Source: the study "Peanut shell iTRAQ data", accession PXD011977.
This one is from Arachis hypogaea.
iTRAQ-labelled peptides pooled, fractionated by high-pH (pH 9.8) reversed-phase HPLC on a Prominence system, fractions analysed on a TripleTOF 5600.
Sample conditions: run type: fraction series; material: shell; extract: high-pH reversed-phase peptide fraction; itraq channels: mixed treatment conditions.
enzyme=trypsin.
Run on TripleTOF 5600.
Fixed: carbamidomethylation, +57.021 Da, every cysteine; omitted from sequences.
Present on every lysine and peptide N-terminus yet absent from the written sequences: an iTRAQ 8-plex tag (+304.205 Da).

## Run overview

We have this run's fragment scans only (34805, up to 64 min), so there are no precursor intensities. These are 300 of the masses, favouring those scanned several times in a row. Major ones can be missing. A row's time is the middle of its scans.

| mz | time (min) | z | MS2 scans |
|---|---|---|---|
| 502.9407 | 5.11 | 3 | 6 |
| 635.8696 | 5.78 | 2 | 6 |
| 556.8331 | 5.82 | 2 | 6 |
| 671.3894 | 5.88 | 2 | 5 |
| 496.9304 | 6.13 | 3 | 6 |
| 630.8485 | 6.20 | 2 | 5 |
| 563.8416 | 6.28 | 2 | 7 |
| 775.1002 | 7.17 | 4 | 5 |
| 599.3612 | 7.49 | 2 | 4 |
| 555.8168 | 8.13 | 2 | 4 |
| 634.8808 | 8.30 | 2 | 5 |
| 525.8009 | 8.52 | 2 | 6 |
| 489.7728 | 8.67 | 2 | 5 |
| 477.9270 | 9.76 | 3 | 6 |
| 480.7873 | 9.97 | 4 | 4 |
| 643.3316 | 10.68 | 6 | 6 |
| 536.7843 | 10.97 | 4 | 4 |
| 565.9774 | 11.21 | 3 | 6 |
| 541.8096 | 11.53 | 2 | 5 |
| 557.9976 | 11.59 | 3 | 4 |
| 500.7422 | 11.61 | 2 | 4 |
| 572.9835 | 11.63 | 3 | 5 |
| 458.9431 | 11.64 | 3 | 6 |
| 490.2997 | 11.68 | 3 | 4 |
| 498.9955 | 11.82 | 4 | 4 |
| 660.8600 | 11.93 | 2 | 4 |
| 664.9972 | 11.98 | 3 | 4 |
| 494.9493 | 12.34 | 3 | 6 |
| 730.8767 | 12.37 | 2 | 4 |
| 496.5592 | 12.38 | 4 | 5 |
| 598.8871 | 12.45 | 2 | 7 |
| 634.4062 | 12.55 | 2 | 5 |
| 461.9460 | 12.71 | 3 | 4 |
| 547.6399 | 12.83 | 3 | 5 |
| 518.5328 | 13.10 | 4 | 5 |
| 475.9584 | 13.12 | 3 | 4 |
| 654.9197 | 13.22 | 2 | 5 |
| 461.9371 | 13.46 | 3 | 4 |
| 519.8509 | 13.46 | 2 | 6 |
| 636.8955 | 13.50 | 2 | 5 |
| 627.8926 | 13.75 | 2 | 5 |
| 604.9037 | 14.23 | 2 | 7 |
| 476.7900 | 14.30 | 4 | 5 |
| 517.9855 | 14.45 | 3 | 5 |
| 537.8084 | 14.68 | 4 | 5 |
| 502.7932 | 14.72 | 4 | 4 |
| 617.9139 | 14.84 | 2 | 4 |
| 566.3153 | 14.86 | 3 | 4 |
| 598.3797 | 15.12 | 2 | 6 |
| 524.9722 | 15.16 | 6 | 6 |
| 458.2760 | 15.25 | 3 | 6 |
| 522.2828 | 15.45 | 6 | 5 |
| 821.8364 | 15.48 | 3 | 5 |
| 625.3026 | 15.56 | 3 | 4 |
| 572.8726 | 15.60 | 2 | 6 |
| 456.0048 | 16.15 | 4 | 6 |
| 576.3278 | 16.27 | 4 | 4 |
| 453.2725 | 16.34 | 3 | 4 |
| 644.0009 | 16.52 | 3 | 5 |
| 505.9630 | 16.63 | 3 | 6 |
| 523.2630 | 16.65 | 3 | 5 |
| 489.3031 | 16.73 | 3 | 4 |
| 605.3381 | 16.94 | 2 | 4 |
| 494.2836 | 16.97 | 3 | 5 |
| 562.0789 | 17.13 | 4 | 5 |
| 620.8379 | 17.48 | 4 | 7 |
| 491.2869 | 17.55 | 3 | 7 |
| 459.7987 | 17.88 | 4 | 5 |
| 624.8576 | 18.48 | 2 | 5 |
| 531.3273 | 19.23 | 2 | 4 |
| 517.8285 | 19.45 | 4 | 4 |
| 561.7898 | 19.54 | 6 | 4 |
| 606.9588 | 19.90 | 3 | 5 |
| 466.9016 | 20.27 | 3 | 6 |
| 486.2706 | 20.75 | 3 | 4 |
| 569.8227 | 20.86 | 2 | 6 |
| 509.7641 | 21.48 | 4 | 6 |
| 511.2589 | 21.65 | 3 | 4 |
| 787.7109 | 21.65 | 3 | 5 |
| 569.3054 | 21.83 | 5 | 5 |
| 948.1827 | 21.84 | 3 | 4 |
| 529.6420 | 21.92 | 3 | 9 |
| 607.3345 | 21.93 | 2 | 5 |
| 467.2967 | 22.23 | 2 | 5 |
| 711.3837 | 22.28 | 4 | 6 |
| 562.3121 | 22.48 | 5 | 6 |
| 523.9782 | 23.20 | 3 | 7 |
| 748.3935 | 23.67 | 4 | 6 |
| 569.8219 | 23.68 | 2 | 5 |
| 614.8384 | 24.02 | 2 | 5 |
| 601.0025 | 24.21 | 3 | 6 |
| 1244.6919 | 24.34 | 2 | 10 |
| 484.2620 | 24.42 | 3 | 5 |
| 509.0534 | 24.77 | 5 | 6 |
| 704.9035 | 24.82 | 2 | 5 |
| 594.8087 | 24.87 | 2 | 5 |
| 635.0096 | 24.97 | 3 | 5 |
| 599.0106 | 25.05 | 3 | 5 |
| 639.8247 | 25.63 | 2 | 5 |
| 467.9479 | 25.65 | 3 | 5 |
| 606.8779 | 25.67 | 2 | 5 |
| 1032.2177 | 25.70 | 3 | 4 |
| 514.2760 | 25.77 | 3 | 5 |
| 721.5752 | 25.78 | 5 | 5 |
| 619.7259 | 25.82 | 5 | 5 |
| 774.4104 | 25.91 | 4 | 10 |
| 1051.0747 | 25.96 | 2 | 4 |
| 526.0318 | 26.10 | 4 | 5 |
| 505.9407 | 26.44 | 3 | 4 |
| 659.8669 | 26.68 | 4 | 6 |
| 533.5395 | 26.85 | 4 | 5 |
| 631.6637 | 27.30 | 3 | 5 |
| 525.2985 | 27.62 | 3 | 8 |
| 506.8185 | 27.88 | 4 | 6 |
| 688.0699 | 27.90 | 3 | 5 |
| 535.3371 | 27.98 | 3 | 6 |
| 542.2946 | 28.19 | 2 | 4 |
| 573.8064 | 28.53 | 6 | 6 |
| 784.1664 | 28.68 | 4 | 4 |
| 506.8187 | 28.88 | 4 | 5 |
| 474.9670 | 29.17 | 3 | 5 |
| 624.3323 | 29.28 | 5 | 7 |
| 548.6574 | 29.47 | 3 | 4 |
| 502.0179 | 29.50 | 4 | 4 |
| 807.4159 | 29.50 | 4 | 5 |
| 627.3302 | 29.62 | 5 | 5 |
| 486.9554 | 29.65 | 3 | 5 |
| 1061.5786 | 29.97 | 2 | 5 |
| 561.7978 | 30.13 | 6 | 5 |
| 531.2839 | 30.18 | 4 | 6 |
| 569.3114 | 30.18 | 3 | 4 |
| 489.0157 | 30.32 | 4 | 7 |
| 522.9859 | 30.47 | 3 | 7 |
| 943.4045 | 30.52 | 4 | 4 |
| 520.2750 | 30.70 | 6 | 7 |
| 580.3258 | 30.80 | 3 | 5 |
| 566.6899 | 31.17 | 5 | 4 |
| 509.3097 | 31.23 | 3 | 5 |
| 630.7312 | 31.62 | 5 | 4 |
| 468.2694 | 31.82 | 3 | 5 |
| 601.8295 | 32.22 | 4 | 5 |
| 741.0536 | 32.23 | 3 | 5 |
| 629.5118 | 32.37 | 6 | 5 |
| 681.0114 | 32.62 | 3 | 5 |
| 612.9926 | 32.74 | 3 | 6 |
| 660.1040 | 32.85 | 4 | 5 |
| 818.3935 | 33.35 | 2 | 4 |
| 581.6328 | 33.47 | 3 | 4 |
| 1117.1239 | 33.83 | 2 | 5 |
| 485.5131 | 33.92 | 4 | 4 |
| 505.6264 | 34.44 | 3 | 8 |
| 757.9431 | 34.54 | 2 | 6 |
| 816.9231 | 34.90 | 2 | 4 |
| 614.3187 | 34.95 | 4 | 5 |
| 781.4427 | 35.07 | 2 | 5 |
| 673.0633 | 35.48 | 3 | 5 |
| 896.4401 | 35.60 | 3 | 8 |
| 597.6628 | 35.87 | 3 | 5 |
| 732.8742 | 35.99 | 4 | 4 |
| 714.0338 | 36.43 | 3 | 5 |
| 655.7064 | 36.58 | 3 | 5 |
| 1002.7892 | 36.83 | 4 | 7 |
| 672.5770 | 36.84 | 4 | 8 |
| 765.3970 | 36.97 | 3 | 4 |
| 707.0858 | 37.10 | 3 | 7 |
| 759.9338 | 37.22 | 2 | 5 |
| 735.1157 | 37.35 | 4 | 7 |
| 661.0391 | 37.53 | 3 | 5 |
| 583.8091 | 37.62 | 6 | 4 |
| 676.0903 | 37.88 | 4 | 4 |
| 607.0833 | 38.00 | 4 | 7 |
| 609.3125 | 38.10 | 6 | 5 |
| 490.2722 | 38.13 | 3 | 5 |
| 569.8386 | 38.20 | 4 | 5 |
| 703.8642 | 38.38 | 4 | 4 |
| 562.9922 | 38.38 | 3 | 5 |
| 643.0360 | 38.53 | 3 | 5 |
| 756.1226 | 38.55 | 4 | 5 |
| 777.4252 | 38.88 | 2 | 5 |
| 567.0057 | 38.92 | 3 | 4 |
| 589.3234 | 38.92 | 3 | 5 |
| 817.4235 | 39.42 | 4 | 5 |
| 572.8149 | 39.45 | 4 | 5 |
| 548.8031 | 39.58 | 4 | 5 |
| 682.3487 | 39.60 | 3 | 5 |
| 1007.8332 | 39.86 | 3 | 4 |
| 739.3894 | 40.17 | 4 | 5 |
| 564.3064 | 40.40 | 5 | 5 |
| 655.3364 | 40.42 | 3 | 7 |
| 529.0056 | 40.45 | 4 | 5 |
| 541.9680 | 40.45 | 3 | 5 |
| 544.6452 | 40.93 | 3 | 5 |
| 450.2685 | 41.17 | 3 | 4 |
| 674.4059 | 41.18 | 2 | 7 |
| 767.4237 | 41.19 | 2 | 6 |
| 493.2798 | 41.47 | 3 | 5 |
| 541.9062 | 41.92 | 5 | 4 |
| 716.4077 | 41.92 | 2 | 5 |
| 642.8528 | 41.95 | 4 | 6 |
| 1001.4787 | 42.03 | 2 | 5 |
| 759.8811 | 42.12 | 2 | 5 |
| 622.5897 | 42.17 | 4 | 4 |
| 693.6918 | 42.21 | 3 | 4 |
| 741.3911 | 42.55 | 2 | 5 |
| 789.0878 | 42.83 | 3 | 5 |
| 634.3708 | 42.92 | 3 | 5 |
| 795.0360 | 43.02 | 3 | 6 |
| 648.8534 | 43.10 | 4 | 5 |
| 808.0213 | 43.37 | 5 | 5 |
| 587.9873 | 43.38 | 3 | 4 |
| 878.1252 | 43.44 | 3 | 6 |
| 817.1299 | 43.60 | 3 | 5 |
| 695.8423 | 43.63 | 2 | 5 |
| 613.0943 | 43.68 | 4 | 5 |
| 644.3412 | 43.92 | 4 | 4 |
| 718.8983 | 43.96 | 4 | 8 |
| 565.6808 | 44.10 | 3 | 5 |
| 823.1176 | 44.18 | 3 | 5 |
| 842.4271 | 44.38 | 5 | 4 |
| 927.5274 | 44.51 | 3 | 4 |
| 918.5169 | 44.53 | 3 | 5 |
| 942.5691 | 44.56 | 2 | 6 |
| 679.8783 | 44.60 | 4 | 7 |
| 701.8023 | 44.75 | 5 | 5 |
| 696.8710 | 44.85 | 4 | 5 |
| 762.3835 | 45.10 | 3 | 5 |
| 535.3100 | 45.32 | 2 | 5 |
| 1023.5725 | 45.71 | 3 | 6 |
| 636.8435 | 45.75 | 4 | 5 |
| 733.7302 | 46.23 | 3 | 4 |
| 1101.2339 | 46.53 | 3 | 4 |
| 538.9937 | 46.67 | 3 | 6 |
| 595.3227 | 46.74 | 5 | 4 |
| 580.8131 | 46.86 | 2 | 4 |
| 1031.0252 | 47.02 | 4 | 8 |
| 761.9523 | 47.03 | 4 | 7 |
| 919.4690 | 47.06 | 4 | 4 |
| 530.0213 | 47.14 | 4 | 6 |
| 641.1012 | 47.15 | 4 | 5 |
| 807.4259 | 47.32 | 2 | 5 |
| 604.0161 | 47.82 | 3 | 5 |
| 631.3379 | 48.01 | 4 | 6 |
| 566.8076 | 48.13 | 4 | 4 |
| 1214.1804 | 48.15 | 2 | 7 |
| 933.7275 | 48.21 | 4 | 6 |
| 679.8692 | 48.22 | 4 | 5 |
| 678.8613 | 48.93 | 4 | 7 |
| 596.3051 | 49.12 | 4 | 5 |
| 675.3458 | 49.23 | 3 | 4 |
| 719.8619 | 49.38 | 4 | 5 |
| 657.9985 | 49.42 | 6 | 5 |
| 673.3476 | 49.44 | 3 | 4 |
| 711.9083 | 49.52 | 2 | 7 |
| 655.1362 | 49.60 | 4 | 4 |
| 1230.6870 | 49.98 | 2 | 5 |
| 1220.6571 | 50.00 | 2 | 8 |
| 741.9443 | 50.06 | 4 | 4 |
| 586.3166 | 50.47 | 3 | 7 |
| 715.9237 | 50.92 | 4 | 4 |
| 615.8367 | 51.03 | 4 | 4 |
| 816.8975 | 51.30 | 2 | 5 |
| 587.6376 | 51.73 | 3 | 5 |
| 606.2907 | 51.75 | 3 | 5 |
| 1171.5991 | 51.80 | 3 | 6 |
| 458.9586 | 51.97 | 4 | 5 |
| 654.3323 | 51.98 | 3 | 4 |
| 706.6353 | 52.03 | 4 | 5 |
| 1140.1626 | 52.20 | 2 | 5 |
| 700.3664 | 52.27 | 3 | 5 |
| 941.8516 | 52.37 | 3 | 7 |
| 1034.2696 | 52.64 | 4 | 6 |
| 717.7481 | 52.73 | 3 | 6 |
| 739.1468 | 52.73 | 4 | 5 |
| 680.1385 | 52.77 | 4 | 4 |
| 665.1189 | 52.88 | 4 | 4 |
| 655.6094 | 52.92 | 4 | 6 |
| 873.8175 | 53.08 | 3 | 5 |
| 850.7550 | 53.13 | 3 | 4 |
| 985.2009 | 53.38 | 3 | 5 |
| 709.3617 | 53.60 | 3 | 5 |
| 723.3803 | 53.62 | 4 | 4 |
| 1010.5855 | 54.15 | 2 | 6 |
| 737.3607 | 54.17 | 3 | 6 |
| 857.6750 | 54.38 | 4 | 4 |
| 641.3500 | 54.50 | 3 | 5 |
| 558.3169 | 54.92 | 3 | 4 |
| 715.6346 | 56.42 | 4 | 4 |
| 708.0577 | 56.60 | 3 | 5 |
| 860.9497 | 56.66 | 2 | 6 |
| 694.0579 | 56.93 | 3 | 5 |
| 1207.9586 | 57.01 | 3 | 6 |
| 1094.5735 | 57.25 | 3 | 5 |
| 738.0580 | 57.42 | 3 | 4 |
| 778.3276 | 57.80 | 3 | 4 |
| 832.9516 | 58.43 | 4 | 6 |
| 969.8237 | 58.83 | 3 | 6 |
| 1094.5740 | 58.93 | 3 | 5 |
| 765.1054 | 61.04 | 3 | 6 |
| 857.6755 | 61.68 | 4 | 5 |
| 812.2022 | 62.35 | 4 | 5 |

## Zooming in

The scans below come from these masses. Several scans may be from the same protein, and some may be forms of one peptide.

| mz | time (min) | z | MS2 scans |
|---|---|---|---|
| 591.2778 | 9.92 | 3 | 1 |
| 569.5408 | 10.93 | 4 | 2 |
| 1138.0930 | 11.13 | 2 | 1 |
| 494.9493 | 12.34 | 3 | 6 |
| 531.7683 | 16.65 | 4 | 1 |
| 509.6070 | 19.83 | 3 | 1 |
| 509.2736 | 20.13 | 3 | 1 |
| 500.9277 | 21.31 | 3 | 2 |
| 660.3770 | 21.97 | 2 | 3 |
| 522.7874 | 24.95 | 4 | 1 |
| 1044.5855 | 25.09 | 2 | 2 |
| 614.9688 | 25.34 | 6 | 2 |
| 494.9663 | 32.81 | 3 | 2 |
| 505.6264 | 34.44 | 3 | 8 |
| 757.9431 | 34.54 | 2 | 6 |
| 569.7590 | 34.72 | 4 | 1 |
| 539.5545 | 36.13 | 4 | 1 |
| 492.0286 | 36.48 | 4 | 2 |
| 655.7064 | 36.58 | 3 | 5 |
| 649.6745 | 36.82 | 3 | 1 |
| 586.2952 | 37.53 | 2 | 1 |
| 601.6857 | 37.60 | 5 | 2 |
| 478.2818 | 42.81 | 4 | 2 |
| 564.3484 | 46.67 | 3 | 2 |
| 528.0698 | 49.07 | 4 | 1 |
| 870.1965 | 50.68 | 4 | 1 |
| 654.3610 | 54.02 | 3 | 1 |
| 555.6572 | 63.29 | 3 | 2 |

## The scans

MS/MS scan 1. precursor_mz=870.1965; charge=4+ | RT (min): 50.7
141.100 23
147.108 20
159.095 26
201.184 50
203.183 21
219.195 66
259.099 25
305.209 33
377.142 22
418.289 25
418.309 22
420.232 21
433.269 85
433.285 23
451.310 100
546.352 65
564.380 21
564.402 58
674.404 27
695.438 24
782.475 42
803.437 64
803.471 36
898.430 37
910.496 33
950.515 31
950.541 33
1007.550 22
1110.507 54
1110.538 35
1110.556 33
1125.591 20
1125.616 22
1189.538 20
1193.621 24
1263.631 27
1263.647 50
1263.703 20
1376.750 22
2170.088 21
Best match: LYEEAWKDPLNDSVVPDGFQEYVR (55%)
Identified fragments: 305.209 -> intact tag, 418.289 -> b_1, 420.232 -> y_3-NH3, 898.430 -> y_7, 910.496 -> b_5, 1110.507 -> y_9, 2170.088 -> b_13

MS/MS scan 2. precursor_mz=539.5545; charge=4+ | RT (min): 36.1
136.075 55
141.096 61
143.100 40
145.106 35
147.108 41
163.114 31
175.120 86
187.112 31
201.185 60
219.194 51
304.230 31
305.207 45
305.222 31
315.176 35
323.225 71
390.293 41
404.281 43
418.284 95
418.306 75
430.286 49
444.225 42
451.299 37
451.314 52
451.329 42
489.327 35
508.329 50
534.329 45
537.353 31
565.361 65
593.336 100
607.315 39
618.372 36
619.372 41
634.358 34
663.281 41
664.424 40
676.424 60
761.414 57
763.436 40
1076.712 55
Best match: IFVSNVSAEIDPQK (65%)
Identified fragments: 451.314 -> y_1, 565.361 -> b_2, 664.424 -> b_3, 676.424 -> y_3

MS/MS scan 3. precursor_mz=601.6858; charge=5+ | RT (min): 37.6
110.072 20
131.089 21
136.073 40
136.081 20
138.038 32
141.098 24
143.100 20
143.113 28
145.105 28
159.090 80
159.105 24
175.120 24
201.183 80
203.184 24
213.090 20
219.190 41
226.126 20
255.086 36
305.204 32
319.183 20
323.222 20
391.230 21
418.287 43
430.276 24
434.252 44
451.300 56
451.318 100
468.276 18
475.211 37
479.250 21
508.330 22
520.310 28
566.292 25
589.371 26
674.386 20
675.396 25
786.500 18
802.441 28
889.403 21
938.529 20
Best match: unknown

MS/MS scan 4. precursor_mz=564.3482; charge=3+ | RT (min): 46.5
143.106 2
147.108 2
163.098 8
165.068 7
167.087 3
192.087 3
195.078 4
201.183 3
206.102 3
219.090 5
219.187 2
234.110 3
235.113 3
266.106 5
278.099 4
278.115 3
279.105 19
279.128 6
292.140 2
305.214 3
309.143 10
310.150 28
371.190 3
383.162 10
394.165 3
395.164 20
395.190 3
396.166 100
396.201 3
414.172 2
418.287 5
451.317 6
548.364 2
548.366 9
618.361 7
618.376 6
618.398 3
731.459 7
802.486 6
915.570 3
Best match: LAELALIDPK (90%)
Identified fragments: 418.287 -> b_1, 451.317 -> y_1, 548.366 -> y_2, 618.376 -> b_3, 731.459 -> b_4, 802.486 -> b_5, 915.570 -> b_6

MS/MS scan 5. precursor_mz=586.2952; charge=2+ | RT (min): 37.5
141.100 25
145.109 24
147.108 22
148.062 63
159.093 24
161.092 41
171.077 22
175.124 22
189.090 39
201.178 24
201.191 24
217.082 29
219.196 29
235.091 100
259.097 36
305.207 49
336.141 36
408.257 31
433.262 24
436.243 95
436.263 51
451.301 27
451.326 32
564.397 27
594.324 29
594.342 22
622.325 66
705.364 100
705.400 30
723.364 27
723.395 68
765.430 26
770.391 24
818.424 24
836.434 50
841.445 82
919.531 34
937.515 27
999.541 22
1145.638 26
Best match: MWTLTSE (95%)
Identified fragments: 148.062 -> y_1, 159.093 -> imm. W, 217.082 -> y_2-H2O, 235.091 -> y_2, 336.141 -> y_3, 408.257 -> a_1, 594.342 -> a_2, 622.325 -> b_2, 705.364 -> b_3-H2O, 937.515 -> b_5

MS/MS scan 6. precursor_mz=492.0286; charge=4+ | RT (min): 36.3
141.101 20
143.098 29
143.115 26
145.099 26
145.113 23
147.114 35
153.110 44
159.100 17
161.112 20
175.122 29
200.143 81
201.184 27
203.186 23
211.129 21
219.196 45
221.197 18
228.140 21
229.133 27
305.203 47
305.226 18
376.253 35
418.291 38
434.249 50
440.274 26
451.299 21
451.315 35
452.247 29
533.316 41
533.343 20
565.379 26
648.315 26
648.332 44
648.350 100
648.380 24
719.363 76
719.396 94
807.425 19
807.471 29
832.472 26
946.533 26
Best match: LDDAINIVNQNK (99%)
Identified fragments: 418.291 -> b_1, 451.315 -> y_1, 533.316 -> b_2, 648.350 -> b_3, 719.396 -> b_4, 807.471 -> y_4, 832.472 -> b_5, 946.533 -> b_6

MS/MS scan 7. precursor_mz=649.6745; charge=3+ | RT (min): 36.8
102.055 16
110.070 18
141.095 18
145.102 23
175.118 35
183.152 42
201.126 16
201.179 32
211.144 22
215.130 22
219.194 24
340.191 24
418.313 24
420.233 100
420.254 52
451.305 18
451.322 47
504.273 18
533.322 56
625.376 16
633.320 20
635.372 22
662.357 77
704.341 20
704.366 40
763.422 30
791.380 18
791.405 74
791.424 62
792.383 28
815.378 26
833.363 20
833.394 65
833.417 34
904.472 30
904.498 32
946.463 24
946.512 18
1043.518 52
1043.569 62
Best match: DLEELPLEAETVER (99%)
Identified fragments: 102.055 -> imm. E, 175.118 -> y_1, 211.144 -> int LP, 420.233 -> b_1, 504.273 -> y_4, 533.322 -> b_2, 633.320 -> y_5, 662.357 -> b_3, 704.366 -> y_6, 791.405 -> b_4, 815.378 -> y_7-H2O, 833.394 -> y_7, 904.498 -> b_5, 1043.518 -> y_9

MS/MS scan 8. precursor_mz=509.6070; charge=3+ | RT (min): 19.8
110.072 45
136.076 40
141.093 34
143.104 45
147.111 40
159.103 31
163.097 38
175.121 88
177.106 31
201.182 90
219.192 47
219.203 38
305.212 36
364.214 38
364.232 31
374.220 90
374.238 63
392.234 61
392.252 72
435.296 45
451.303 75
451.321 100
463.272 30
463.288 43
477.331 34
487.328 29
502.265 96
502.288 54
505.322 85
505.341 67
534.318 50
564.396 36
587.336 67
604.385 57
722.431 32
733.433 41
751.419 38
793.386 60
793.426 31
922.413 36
Best match: SLVESGFGAAQR as its M+1 isotope (99%)
Identified fragments: 175.121 -> y_1, 305.212 -> intact tag, 374.220 -> y_3, 392.252 -> b_1, 477.331 -> a_2, 487.328 -> b_2-H2O, 502.265 -> y_5, 505.322 -> b_2, 604.385 -> b_3, 733.433 -> b_4, 793.386 -> y_8, 922.413 -> y_9

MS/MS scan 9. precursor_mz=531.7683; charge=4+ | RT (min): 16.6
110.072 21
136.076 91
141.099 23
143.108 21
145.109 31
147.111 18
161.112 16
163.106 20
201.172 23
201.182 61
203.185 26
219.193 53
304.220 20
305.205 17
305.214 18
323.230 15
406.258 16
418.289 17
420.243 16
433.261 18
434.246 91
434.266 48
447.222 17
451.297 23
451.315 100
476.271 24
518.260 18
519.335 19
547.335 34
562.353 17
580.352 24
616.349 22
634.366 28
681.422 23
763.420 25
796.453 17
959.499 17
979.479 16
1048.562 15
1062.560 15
Best match: ELSETDSVYDTEK (99%)
Identified fragments: 136.076 -> imm. Y, 406.258 -> a_1, 434.246 -> b_1, 451.315 -> y_1, 519.335 -> a_2, 547.335 -> b_2, 562.353 -> y_2-H2O, 580.352 -> y_2, 616.349 -> b_3-H2O, 634.366 -> b_3, 763.420 -> b_4, 959.499 -> y_5, 979.479 -> b_6

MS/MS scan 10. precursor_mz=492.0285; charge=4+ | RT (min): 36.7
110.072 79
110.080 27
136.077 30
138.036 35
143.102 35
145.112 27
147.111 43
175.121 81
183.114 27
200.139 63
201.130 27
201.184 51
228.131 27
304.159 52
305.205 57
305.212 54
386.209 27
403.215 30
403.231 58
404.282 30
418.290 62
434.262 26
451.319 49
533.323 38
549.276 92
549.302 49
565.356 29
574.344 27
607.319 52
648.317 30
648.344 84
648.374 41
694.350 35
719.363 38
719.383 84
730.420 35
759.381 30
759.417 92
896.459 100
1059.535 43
The same precursor as scan 6 and at about the same time. Recurring here: scan 6's b_1, b_2, b_3, b_4 and y_1.
Best match: LDDAINIVNQNK (99%)
Identified fragments: 305.212 -> intact tag, 418.290 -> b_1, 451.319 -> y_1, 533.323 -> b_2, 565.356 -> y_2, 648.344 -> b_3, 719.383 -> b_4

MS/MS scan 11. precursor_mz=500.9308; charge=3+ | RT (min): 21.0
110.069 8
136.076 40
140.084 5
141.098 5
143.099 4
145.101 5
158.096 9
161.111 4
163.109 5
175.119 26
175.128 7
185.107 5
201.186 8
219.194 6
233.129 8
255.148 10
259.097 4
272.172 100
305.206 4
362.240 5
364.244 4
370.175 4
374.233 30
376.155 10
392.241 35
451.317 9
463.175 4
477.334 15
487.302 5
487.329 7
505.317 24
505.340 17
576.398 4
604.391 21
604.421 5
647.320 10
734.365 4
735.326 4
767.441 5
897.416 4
Best match: SLVYSPYDPR (98%)
Identified fragments: 136.076 -> imm. Y, 175.119 -> y_1, 255.148 -> y_2-NH3, 272.172 -> y_2, 364.244 -> a_1, 370.175 -> y_3-NH3, 392.241 -> b_1, 477.334 -> a_2, 576.398 -> a_3, 604.391 -> b_3, 647.320 -> y_5, 897.416 -> y_7

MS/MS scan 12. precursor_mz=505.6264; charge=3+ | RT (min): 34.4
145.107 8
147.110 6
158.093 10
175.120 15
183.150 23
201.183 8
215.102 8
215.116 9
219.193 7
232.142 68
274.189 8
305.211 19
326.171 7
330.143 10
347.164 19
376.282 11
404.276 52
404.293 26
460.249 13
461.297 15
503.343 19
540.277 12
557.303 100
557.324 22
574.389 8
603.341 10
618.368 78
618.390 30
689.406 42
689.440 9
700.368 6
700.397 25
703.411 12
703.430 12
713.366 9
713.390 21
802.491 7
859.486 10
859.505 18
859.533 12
Best match: VVDALGVPIDGR (99%)
Identified fragments: 158.093 -> y_1-NH3, 175.120 -> y_1, 215.102 -> int VD, 215.116 -> y_2-NH3, 232.142 -> y_2, 305.211 -> intact tag, 326.171 -> int PID, 330.143 -> y_3-NH3, 347.164 -> y_3, 376.282 -> a_1, 404.276 -> b_1, 460.249 -> y_4, 503.343 -> b_2, 540.277 -> y_5-NH3, 557.303 -> y_5, 618.368 -> b_3, 689.406 -> b_4, 713.390 -> y_7, 802.491 -> b_5, 859.533 -> b_6

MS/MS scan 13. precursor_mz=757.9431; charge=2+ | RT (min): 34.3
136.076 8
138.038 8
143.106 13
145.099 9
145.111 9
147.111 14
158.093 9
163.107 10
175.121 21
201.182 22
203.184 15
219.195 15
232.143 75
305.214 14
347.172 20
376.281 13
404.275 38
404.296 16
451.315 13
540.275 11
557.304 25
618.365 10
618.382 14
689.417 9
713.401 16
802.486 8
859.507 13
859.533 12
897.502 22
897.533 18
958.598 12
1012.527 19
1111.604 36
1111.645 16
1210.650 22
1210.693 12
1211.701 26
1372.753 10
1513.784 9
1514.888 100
Same neutral mass as scan 12, in a different charge state and at about the same time. Recurring here: that scan's b_3, b_4, b_5, y_1, y_2, y_3, y_5 and y_7.
Best match: VVDALGVPIDGR (99%)
Identified fragments: 158.093 -> y_1-NH3, 175.121 -> y_1, 232.143 -> y_2, 305.214 -> intact tag, 347.172 -> y_3, 376.281 -> a_1, 404.275 -> b_1, 540.275 -> y_5-NH3, 557.304 -> y_5, 618.382 -> b_3, 689.417 -> b_4, 713.401 -> y_7, 802.486 -> b_5, 859.507 -> b_6, 897.502 -> y_9, 958.598 -> b_7, 1012.527 -> y_10, 1111.604 -> y_11, 1514.888 -> precursor

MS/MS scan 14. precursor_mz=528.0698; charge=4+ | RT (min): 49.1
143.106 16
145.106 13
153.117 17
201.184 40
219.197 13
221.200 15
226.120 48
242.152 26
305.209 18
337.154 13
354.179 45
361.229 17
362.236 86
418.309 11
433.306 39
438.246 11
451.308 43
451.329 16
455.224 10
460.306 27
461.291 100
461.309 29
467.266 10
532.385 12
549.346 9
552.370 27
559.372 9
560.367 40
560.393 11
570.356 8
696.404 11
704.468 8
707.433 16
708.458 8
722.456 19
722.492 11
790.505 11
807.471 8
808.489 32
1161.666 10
Best match: GVVFTPQQILGLTK (85%)
Identified fragments: 354.179 -> int PQQ, 362.236 -> b_1, 433.306 -> a_2, 455.224 -> int TPQQ, 461.309 -> b_2, 467.266 -> int PQQI, 532.385 -> a_3, 552.370 -> y_2, 560.367 -> b_3, 704.468 -> y_4-H2O, 707.433 -> b_4, 808.489 -> b_5, 1161.666 -> b_8

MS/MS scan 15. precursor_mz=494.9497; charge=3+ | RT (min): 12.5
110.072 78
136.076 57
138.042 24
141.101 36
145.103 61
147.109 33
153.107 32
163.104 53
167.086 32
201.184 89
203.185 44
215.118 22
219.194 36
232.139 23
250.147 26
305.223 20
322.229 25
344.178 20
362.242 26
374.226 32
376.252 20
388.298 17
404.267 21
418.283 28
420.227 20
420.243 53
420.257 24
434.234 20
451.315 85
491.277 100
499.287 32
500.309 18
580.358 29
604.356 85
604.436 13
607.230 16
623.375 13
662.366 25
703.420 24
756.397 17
Best match: DALVAEEK (85%)
Identified fragments: 420.243 -> b_1, 451.315 -> y_1, 491.277 -> b_2, 580.358 -> y_2, 604.356 -> b_3, 703.420 -> b_4

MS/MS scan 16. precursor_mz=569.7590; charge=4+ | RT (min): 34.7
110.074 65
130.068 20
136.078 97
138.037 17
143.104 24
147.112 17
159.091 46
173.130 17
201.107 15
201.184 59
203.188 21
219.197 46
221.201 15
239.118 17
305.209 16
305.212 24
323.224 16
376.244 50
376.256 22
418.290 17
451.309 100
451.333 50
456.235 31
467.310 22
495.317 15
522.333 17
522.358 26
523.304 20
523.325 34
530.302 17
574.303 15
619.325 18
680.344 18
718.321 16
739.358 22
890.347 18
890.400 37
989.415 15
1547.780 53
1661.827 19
Best match: AFMWDSGSTVGDFDGHSR (60%)
Identified fragments: 110.074 -> imm. H, 159.091 -> imm. W, 305.212 -> intact tag, 376.244 -> b_1, 456.235 -> y_4, 495.317 -> a_2, 523.325 -> b_2, 718.321 -> y_6

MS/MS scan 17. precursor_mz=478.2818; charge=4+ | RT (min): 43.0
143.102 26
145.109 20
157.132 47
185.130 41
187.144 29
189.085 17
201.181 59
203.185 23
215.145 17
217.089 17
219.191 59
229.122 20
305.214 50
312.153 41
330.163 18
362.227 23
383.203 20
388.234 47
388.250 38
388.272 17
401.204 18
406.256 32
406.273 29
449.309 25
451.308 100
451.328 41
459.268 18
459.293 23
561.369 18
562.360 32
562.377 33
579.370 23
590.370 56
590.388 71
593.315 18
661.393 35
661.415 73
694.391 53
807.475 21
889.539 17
Best match: TAIAIDTILN[Deamidated]QK (98%)
Identified fragments: 312.153 -> int IDT-H2O, 330.163 -> int IDT, 406.256 -> b_1, 449.309 -> a_2, 451.308 -> y_1, 459.293 -> b_2-H2O, 562.360 -> y_2-NH3, 562.377 -> a_3, 579.370 -> y_2, 590.388 -> b_3, 661.415 -> b_4, 694.391 -> y_3, 807.475 -> y_4, 889.539 -> b_6

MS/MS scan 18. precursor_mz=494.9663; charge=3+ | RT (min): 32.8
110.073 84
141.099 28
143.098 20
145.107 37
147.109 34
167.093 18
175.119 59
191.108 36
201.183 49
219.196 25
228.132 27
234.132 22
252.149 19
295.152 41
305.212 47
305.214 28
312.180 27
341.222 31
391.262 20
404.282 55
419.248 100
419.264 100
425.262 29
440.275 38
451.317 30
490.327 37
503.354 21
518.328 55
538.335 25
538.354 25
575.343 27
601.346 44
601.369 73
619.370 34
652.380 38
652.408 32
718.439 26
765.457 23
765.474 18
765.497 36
Best match: NVTVLNLLHR (99%)
Identified fragments: 110.073 -> imm. H, 175.119 -> y_1, 228.132 -> int LN, 295.152 -> y_2-NH3, 305.212 -> intact tag, 312.180 -> y_2, 391.262 -> a_1, 419.248 -> b_1, 425.262 -> y_3, 490.327 -> a_2, 518.328 -> b_2, 538.354 -> y_4, 601.369 -> b_3-H2O, 619.370 -> b_3, 652.380 -> y_5, 718.439 -> b_4, 765.474 -> y_6

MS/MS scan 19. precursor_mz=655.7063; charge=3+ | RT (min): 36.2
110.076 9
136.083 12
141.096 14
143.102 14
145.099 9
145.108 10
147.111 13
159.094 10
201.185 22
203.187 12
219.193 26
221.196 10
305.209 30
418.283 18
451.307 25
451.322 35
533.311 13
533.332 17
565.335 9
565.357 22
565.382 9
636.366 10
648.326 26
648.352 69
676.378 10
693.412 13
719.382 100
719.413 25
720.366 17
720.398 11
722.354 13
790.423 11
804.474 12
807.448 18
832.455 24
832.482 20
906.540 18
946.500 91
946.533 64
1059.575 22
Same neutral mass as scan 6, at another charge and at about the same time. The peaks in common include that scan's b_3, b_4, b_5 and y_1.
Best match: LDDAINIVNQNK (99%)
Identified fragments: 451.322 -> y_1, 533.332 -> b_2, 565.357 -> y_2, 648.352 -> b_3, 693.412 -> y_3, 719.382 -> b_4, 790.423 -> y_4-NH3, 804.474 -> a_5, 807.448 -> y_4, 832.482 -> b_5, 906.540 -> y_5, 946.500 -> b_6

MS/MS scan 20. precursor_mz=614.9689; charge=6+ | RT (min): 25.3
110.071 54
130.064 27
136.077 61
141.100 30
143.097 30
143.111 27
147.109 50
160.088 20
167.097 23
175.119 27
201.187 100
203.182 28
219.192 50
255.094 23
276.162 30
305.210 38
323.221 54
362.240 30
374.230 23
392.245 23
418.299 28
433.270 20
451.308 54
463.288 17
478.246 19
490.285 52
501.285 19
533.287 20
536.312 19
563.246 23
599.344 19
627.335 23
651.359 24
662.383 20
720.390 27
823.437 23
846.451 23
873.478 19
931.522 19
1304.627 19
Best match: unassigned

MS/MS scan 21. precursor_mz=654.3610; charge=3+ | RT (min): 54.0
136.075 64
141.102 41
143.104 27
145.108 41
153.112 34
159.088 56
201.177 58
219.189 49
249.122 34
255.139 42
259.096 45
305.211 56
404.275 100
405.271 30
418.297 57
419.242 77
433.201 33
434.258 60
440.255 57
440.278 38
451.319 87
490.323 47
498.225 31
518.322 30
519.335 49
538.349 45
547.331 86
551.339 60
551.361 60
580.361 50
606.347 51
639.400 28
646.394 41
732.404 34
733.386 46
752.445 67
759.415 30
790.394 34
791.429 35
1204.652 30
Best match: IVVMSSVDSWLPAPR (60%); else ELQQAIDSFSSK (5%)
Identified fragments for the first candidate: 305.211 -> intact tag, 418.297 -> b_1, 440.255 -> y_4, 1204.652 -> b_9-H2O

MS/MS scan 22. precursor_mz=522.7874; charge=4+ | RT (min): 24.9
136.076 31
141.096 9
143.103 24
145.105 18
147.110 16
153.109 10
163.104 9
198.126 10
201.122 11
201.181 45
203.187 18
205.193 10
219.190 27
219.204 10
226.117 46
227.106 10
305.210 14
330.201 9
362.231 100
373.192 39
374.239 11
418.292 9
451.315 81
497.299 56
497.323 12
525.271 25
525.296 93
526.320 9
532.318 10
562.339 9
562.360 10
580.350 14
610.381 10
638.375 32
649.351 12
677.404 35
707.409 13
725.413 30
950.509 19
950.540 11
Best match: GYISPQFVTNPEK (99%)
Identified fragments: 136.076 -> imm. Y, 201.122 -> int IS, 226.117 -> int PQ, 305.210 -> intact tag, 330.201 -> y_3-H2O++, 362.231 -> b_1, 451.315 -> y_1, 497.299 -> a_2, 525.296 -> b_2, 562.360 -> y_2-H2O, 580.350 -> y_2, 610.381 -> a_3, 638.375 -> b_3, 677.404 -> y_3, 707.409 -> b_4-H2O, 725.413 -> b_4, 950.540 -> b_6

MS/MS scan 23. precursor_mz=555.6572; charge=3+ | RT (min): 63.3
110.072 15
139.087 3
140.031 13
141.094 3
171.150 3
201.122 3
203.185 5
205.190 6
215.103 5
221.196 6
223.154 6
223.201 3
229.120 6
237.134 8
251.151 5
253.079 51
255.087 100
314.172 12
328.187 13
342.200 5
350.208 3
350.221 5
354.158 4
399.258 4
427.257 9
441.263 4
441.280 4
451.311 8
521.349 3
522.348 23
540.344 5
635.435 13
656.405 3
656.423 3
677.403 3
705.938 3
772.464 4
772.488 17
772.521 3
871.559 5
Best match: LQEPEEIAK (50%)
Identified fragments: 451.311 -> y_1, 522.348 -> y_2, 635.435 -> y_3, 772.464 -> b_4

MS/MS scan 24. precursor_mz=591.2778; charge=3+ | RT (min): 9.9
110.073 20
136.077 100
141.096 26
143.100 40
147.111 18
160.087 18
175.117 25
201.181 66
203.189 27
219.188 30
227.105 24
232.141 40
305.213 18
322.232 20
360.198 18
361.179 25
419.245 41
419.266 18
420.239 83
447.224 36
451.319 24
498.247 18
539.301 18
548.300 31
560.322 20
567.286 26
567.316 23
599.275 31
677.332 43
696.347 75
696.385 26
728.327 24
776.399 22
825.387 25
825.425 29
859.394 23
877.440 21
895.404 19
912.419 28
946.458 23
Best match: NEEMSTSELSGGAR (95%)
Identified fragments: 175.117 -> y_1, 305.213 -> intact tag, 360.198 -> y_4, 447.224 -> y_5, 548.300 -> b_2, 560.322 -> y_6, 677.332 -> b_3, 776.399 -> y_8, 877.440 -> y_9, 895.404 -> b_5, 946.458 -> y_10-H2O
Probable co-eluting peptide: DFEYSPETHEGR (3+), giving 232.141 -> y_2, 361.179 -> y_3, 696.347 -> b_3, 728.327 -> y_6, 825.387 -> y_7, 912.419 -> y_8

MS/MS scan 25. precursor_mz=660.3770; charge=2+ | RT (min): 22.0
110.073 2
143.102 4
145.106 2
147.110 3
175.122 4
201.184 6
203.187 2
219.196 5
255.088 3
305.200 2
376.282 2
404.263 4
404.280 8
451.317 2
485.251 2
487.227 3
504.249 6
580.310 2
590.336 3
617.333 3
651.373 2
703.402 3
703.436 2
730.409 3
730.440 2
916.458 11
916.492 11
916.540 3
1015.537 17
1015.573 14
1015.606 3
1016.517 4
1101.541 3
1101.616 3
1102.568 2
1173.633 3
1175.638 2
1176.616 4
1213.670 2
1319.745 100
Best match: VGELIGGSQR (99%)
Identified fragments: 175.122 -> y_1, 376.282 -> a_1, 404.280 -> b_1, 487.227 -> y_5-NH3, 504.249 -> y_5, 590.336 -> b_3, 617.333 -> y_6, 651.373 -> precursor-H2O++, 703.436 -> b_4, 730.409 -> y_7, 916.492 -> y_9, 1319.745 -> precursor

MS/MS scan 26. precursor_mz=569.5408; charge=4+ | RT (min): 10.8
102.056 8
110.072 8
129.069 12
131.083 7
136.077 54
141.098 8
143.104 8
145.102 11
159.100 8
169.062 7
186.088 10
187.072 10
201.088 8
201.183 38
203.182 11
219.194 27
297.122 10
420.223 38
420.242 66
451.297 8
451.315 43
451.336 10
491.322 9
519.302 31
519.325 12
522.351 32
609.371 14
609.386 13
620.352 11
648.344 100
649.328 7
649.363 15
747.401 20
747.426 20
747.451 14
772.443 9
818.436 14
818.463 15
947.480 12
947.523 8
Best match: DVEVAEQGQGGEYSAK (99%)
Identified fragments: 102.056 -> imm. E, 136.077 -> imm. Y, 186.088 -> int QG, 420.242 -> b_1, 451.315 -> y_1, 491.322 -> a_2, 519.302 -> b_2, 522.351 -> y_2, 609.386 -> y_3, 620.352 -> a_3, 648.344 -> b_3, 747.426 -> b_4, 772.443 -> y_4, 818.463 -> b_5, 947.480 -> b_6

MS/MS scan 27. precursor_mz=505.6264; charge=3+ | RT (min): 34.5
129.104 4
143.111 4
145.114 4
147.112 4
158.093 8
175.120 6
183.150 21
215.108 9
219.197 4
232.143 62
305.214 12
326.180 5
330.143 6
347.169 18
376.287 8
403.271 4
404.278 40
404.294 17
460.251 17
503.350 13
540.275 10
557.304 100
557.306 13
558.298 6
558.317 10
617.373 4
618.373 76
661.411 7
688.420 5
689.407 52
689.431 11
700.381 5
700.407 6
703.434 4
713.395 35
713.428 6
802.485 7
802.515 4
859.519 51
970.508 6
Same precursor as scan 12 and at about the same time. Recurring here: that scan's b_5, b_6, y_1, y_2, y_3, y_4, y_5 and y_7.
Best match: VVDALGVPIDGR (99%)
Identified fragments: 158.093 -> y_1-NH3, 175.120 -> y_1, 232.143 -> y_2, 305.214 -> intact tag, 330.143 -> y_3-NH3, 347.169 -> y_3, 376.287 -> a_1, 404.278 -> b_1, 460.251 -> y_4, 503.350 -> b_2, 540.275 -> y_5-NH3, 557.304 -> y_5, 618.373 -> b_3, 689.407 -> b_4, 713.395 -> y_7, 802.485 -> b_5, 859.519 -> b_6

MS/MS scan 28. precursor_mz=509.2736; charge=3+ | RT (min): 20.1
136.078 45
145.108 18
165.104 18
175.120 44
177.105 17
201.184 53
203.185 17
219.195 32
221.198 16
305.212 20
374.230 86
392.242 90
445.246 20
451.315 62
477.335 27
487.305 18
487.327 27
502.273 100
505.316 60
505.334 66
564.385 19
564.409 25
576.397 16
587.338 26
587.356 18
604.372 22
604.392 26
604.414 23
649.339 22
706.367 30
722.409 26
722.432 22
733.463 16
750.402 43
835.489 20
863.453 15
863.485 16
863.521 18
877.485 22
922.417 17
Best match: SLVESGFGAAQR (99%)
Identified fragments: 175.120 -> y_1, 305.212 -> intact tag, 392.242 -> b_1, 445.246 -> y_4, 477.335 -> a_2, 487.327 -> b_2-H2O, 502.273 -> y_5, 505.334 -> b_2, 576.397 -> a_3, 604.392 -> b_3, 649.339 -> y_6, 706.367 -> y_7, 877.485 -> b_6

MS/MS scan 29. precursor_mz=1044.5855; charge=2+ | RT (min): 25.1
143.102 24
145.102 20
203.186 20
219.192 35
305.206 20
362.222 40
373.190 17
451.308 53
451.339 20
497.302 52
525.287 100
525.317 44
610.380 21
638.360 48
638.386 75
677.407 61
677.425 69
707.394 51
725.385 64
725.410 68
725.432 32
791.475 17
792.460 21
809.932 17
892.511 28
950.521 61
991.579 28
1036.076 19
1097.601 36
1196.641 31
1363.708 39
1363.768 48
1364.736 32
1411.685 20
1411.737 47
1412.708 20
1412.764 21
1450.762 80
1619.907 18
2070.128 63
Same neutral mass as scan 22, in a different charge state and at about the same time. The peaks in common include scan 22's b_2, b_3, b_4, b_6 and y_3.
Best match: GYISPQFVTNPEK (99%)
Identified fragments: 497.302 -> a_2, 525.287 -> b_2, 610.380 -> a_3, 638.386 -> b_3, 677.407 -> y_3, 707.394 -> b_4-H2O, 725.410 -> b_4, 892.511 -> y_5, 950.521 -> b_6, 991.579 -> y_6, 1036.076 -> precursor-NH3++, 1097.601 -> b_7, 1196.641 -> b_8, 1363.768 -> y_9, 1411.737 -> b_10, 1450.762 -> y_10

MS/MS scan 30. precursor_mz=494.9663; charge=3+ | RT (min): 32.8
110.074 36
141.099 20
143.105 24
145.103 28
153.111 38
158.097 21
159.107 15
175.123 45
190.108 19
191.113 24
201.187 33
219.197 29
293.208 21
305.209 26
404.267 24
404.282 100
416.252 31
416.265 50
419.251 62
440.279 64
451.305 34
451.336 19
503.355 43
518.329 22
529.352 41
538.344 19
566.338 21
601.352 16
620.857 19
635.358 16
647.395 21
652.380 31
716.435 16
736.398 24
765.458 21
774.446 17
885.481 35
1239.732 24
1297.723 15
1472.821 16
Same precursor as scan 18 and at about the same time. Shared peaks include that scan's b_1, b_2, y_4, y_5 and y_6.
Best match: NVTVLNLLHR (99%)
Identified fragments: 110.074 -> imm. H, 305.209 -> intact tag, 419.251 -> b_1, 518.329 -> b_2, 538.344 -> y_4, 601.352 -> b_3-H2O, 635.358 -> y_5-NH3, 652.380 -> y_5, 765.458 -> y_6

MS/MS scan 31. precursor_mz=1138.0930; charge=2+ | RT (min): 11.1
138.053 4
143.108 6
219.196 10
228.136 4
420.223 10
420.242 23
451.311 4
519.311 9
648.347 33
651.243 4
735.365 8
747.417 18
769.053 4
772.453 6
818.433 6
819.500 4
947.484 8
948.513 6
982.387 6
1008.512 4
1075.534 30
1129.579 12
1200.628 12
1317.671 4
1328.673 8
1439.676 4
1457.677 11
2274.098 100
Same neutral mass as scan 26, at another charge and at about the same time. Shared peaks include that scan's b_1, b_2, b_3, b_4, b_6, y_1 and y_4.
Best match: DVEVAEQGQGGEYSAK (99%)
Identified fragments: 420.242 -> b_1, 451.311 -> y_1, 519.311 -> b_2, 648.347 -> b_3, 747.417 -> b_4, 772.453 -> y_4, 947.484 -> b_6, 1129.579 -> precursor-NH3++, 1200.628 -> y_9, 1317.671 -> b_10, 1328.673 -> y_10

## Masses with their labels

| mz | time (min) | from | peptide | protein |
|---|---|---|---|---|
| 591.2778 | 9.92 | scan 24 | NEEMSTSELSGGAR | Dynamin-related protein 3A (A0A445BAQ5) |
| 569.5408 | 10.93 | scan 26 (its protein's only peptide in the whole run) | DVEVAEQGQGGEYSAK | Aquaporin (A0A444Y824) (rests on one peptide) |
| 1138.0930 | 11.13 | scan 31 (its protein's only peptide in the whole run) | DVEVAEQGQGGEYSAK | Aquaporin (A0A444Y824) (rests on one peptide) |
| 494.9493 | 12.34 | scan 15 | DALVAEEK | Dynamin-related protein 3A (A0A445BAQ5) |
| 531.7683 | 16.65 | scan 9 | ELSETDSVYDTEK | RuBisCO large subunit-binding protein subunit alpha (A0A445E4X3) |
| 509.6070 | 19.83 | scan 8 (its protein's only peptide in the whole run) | SLVESGFGAAQR as its M+1 isotope | FAD-binding FR-type domain-containing protein (A0A445BET8) (rests on one peptide) |
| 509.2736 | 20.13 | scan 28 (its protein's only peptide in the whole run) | SLVESGFGAAQR | FAD-binding FR-type domain-containing protein (A0A445BET8) (rests on one peptide) |
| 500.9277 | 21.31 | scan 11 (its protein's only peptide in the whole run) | SLVYSPYDPR | Uncharacterized protein (A0A444WP08) (rests on one peptide) |
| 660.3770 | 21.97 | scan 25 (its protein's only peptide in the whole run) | VGELIGGSQR | asparagine--tRNA ligase (A0A444YZE4) (rests on one peptide) |
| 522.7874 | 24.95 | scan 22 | GYISPQFVTNPEK | RuBisCO large subunit-binding protein subunit alpha (A0A445E4X3) |
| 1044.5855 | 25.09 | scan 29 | GYISPQFVTNPEK | RuBisCO large subunit-binding protein subunit alpha (A0A445E4X3) |
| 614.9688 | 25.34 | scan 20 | unlabelled | - |
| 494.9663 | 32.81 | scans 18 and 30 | NVTVLNLLHR | 66 kDa stress protein (A0A444XV79) |
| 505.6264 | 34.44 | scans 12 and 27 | VVDALGVPIDGR | atp1 |
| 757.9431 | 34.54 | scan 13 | VVDALGVPIDGR | atp1 |
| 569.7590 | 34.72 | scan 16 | AFMWDSGSTVGDFDGHSR (uncertain) | 66 kDa stress protein (A0A444XV79), if the peptide is right |
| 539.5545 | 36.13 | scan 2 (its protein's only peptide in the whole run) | IFVSNVSAEIDPQK (uncertain) | RRM domain-containing protein (A0A445C4D6), if the peptide is right (rests on one peptide) |
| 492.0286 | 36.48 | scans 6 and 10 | LDDAINIVNQNK | methylmalonate-semialdehyde dehydrogenase (CoA acylating) (A0A444ZX37) |
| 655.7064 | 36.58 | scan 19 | LDDAINIVNQNK | methylmalonate-semialdehyde dehydrogenase (CoA acylating) (A0A444ZX37) |
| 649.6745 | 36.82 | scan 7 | DLEELPLEAETVER | Dynamin-related protein 3A (A0A445BAQ5) |
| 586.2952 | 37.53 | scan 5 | MWTLTSE | 66 kDa stress protein (A0A444XV79) |
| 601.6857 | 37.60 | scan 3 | unlabelled | - |
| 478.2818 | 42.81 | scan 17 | TAIAIDTILN[Deamidated]QK | atp1 |
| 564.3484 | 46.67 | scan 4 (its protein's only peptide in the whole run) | LAELALIDPK | BZIP domain-containing protein (A0A444YX55) (rests on one peptide) |
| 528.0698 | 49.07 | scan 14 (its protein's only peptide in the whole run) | GVVFTPQQILGLTK | Uncharacterized protein ycf23 (A0A444ZT98) (rests on one peptide) |
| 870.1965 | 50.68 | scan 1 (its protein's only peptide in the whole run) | LYEEAWKDPLNDSVVPDGFQEYVR (uncertain) | Acyl-coenzyme A oxidase (A0A445ES50), if the peptide is right (rests on one peptide) |
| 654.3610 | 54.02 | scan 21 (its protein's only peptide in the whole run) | IVVMSSVDSWLPAPR (uncertain) | STO-A, if the peptide is right (rests on one peptide) |
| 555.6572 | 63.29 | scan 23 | LQEPEEIAK (only a guess) | a variant or close relative of Dynamin-related protein 3A (A0A445BAQ5), if the peptide is right |

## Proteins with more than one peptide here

- Scans 5, 18 and 30: 2 peptides of 66 kDa stress protein (Ahy_B09g099949, A0A444XV79). These scans cover residues 326-335 and 603-609 of its 609 residues. Scan 16 may belong here too.
- Scans 7, 15 and 24: 3 peptides of Dynamin-related protein 3A (Ahy_A10g050867, A0A445BAQ5). These scans cover residues 272-279, 369-382 and 758-771 of its 846 residues. Scan 23 may belong here too.
- Scans 9, 22 and 29: 2 peptides of RuBisCO large subunit-binding protein subunit alpha (Ahy_A03g016918, A0A445E4X3). These scans cover residues 314-326 and 468-480 of its 658 residues.
- Scans 12, 13, 17 and 27: 2 peptides of ATP synthase subunit alpha (atp1, A0A8F2YUP9). These scans cover residues 109-120 and 178-189 of its 507 residues.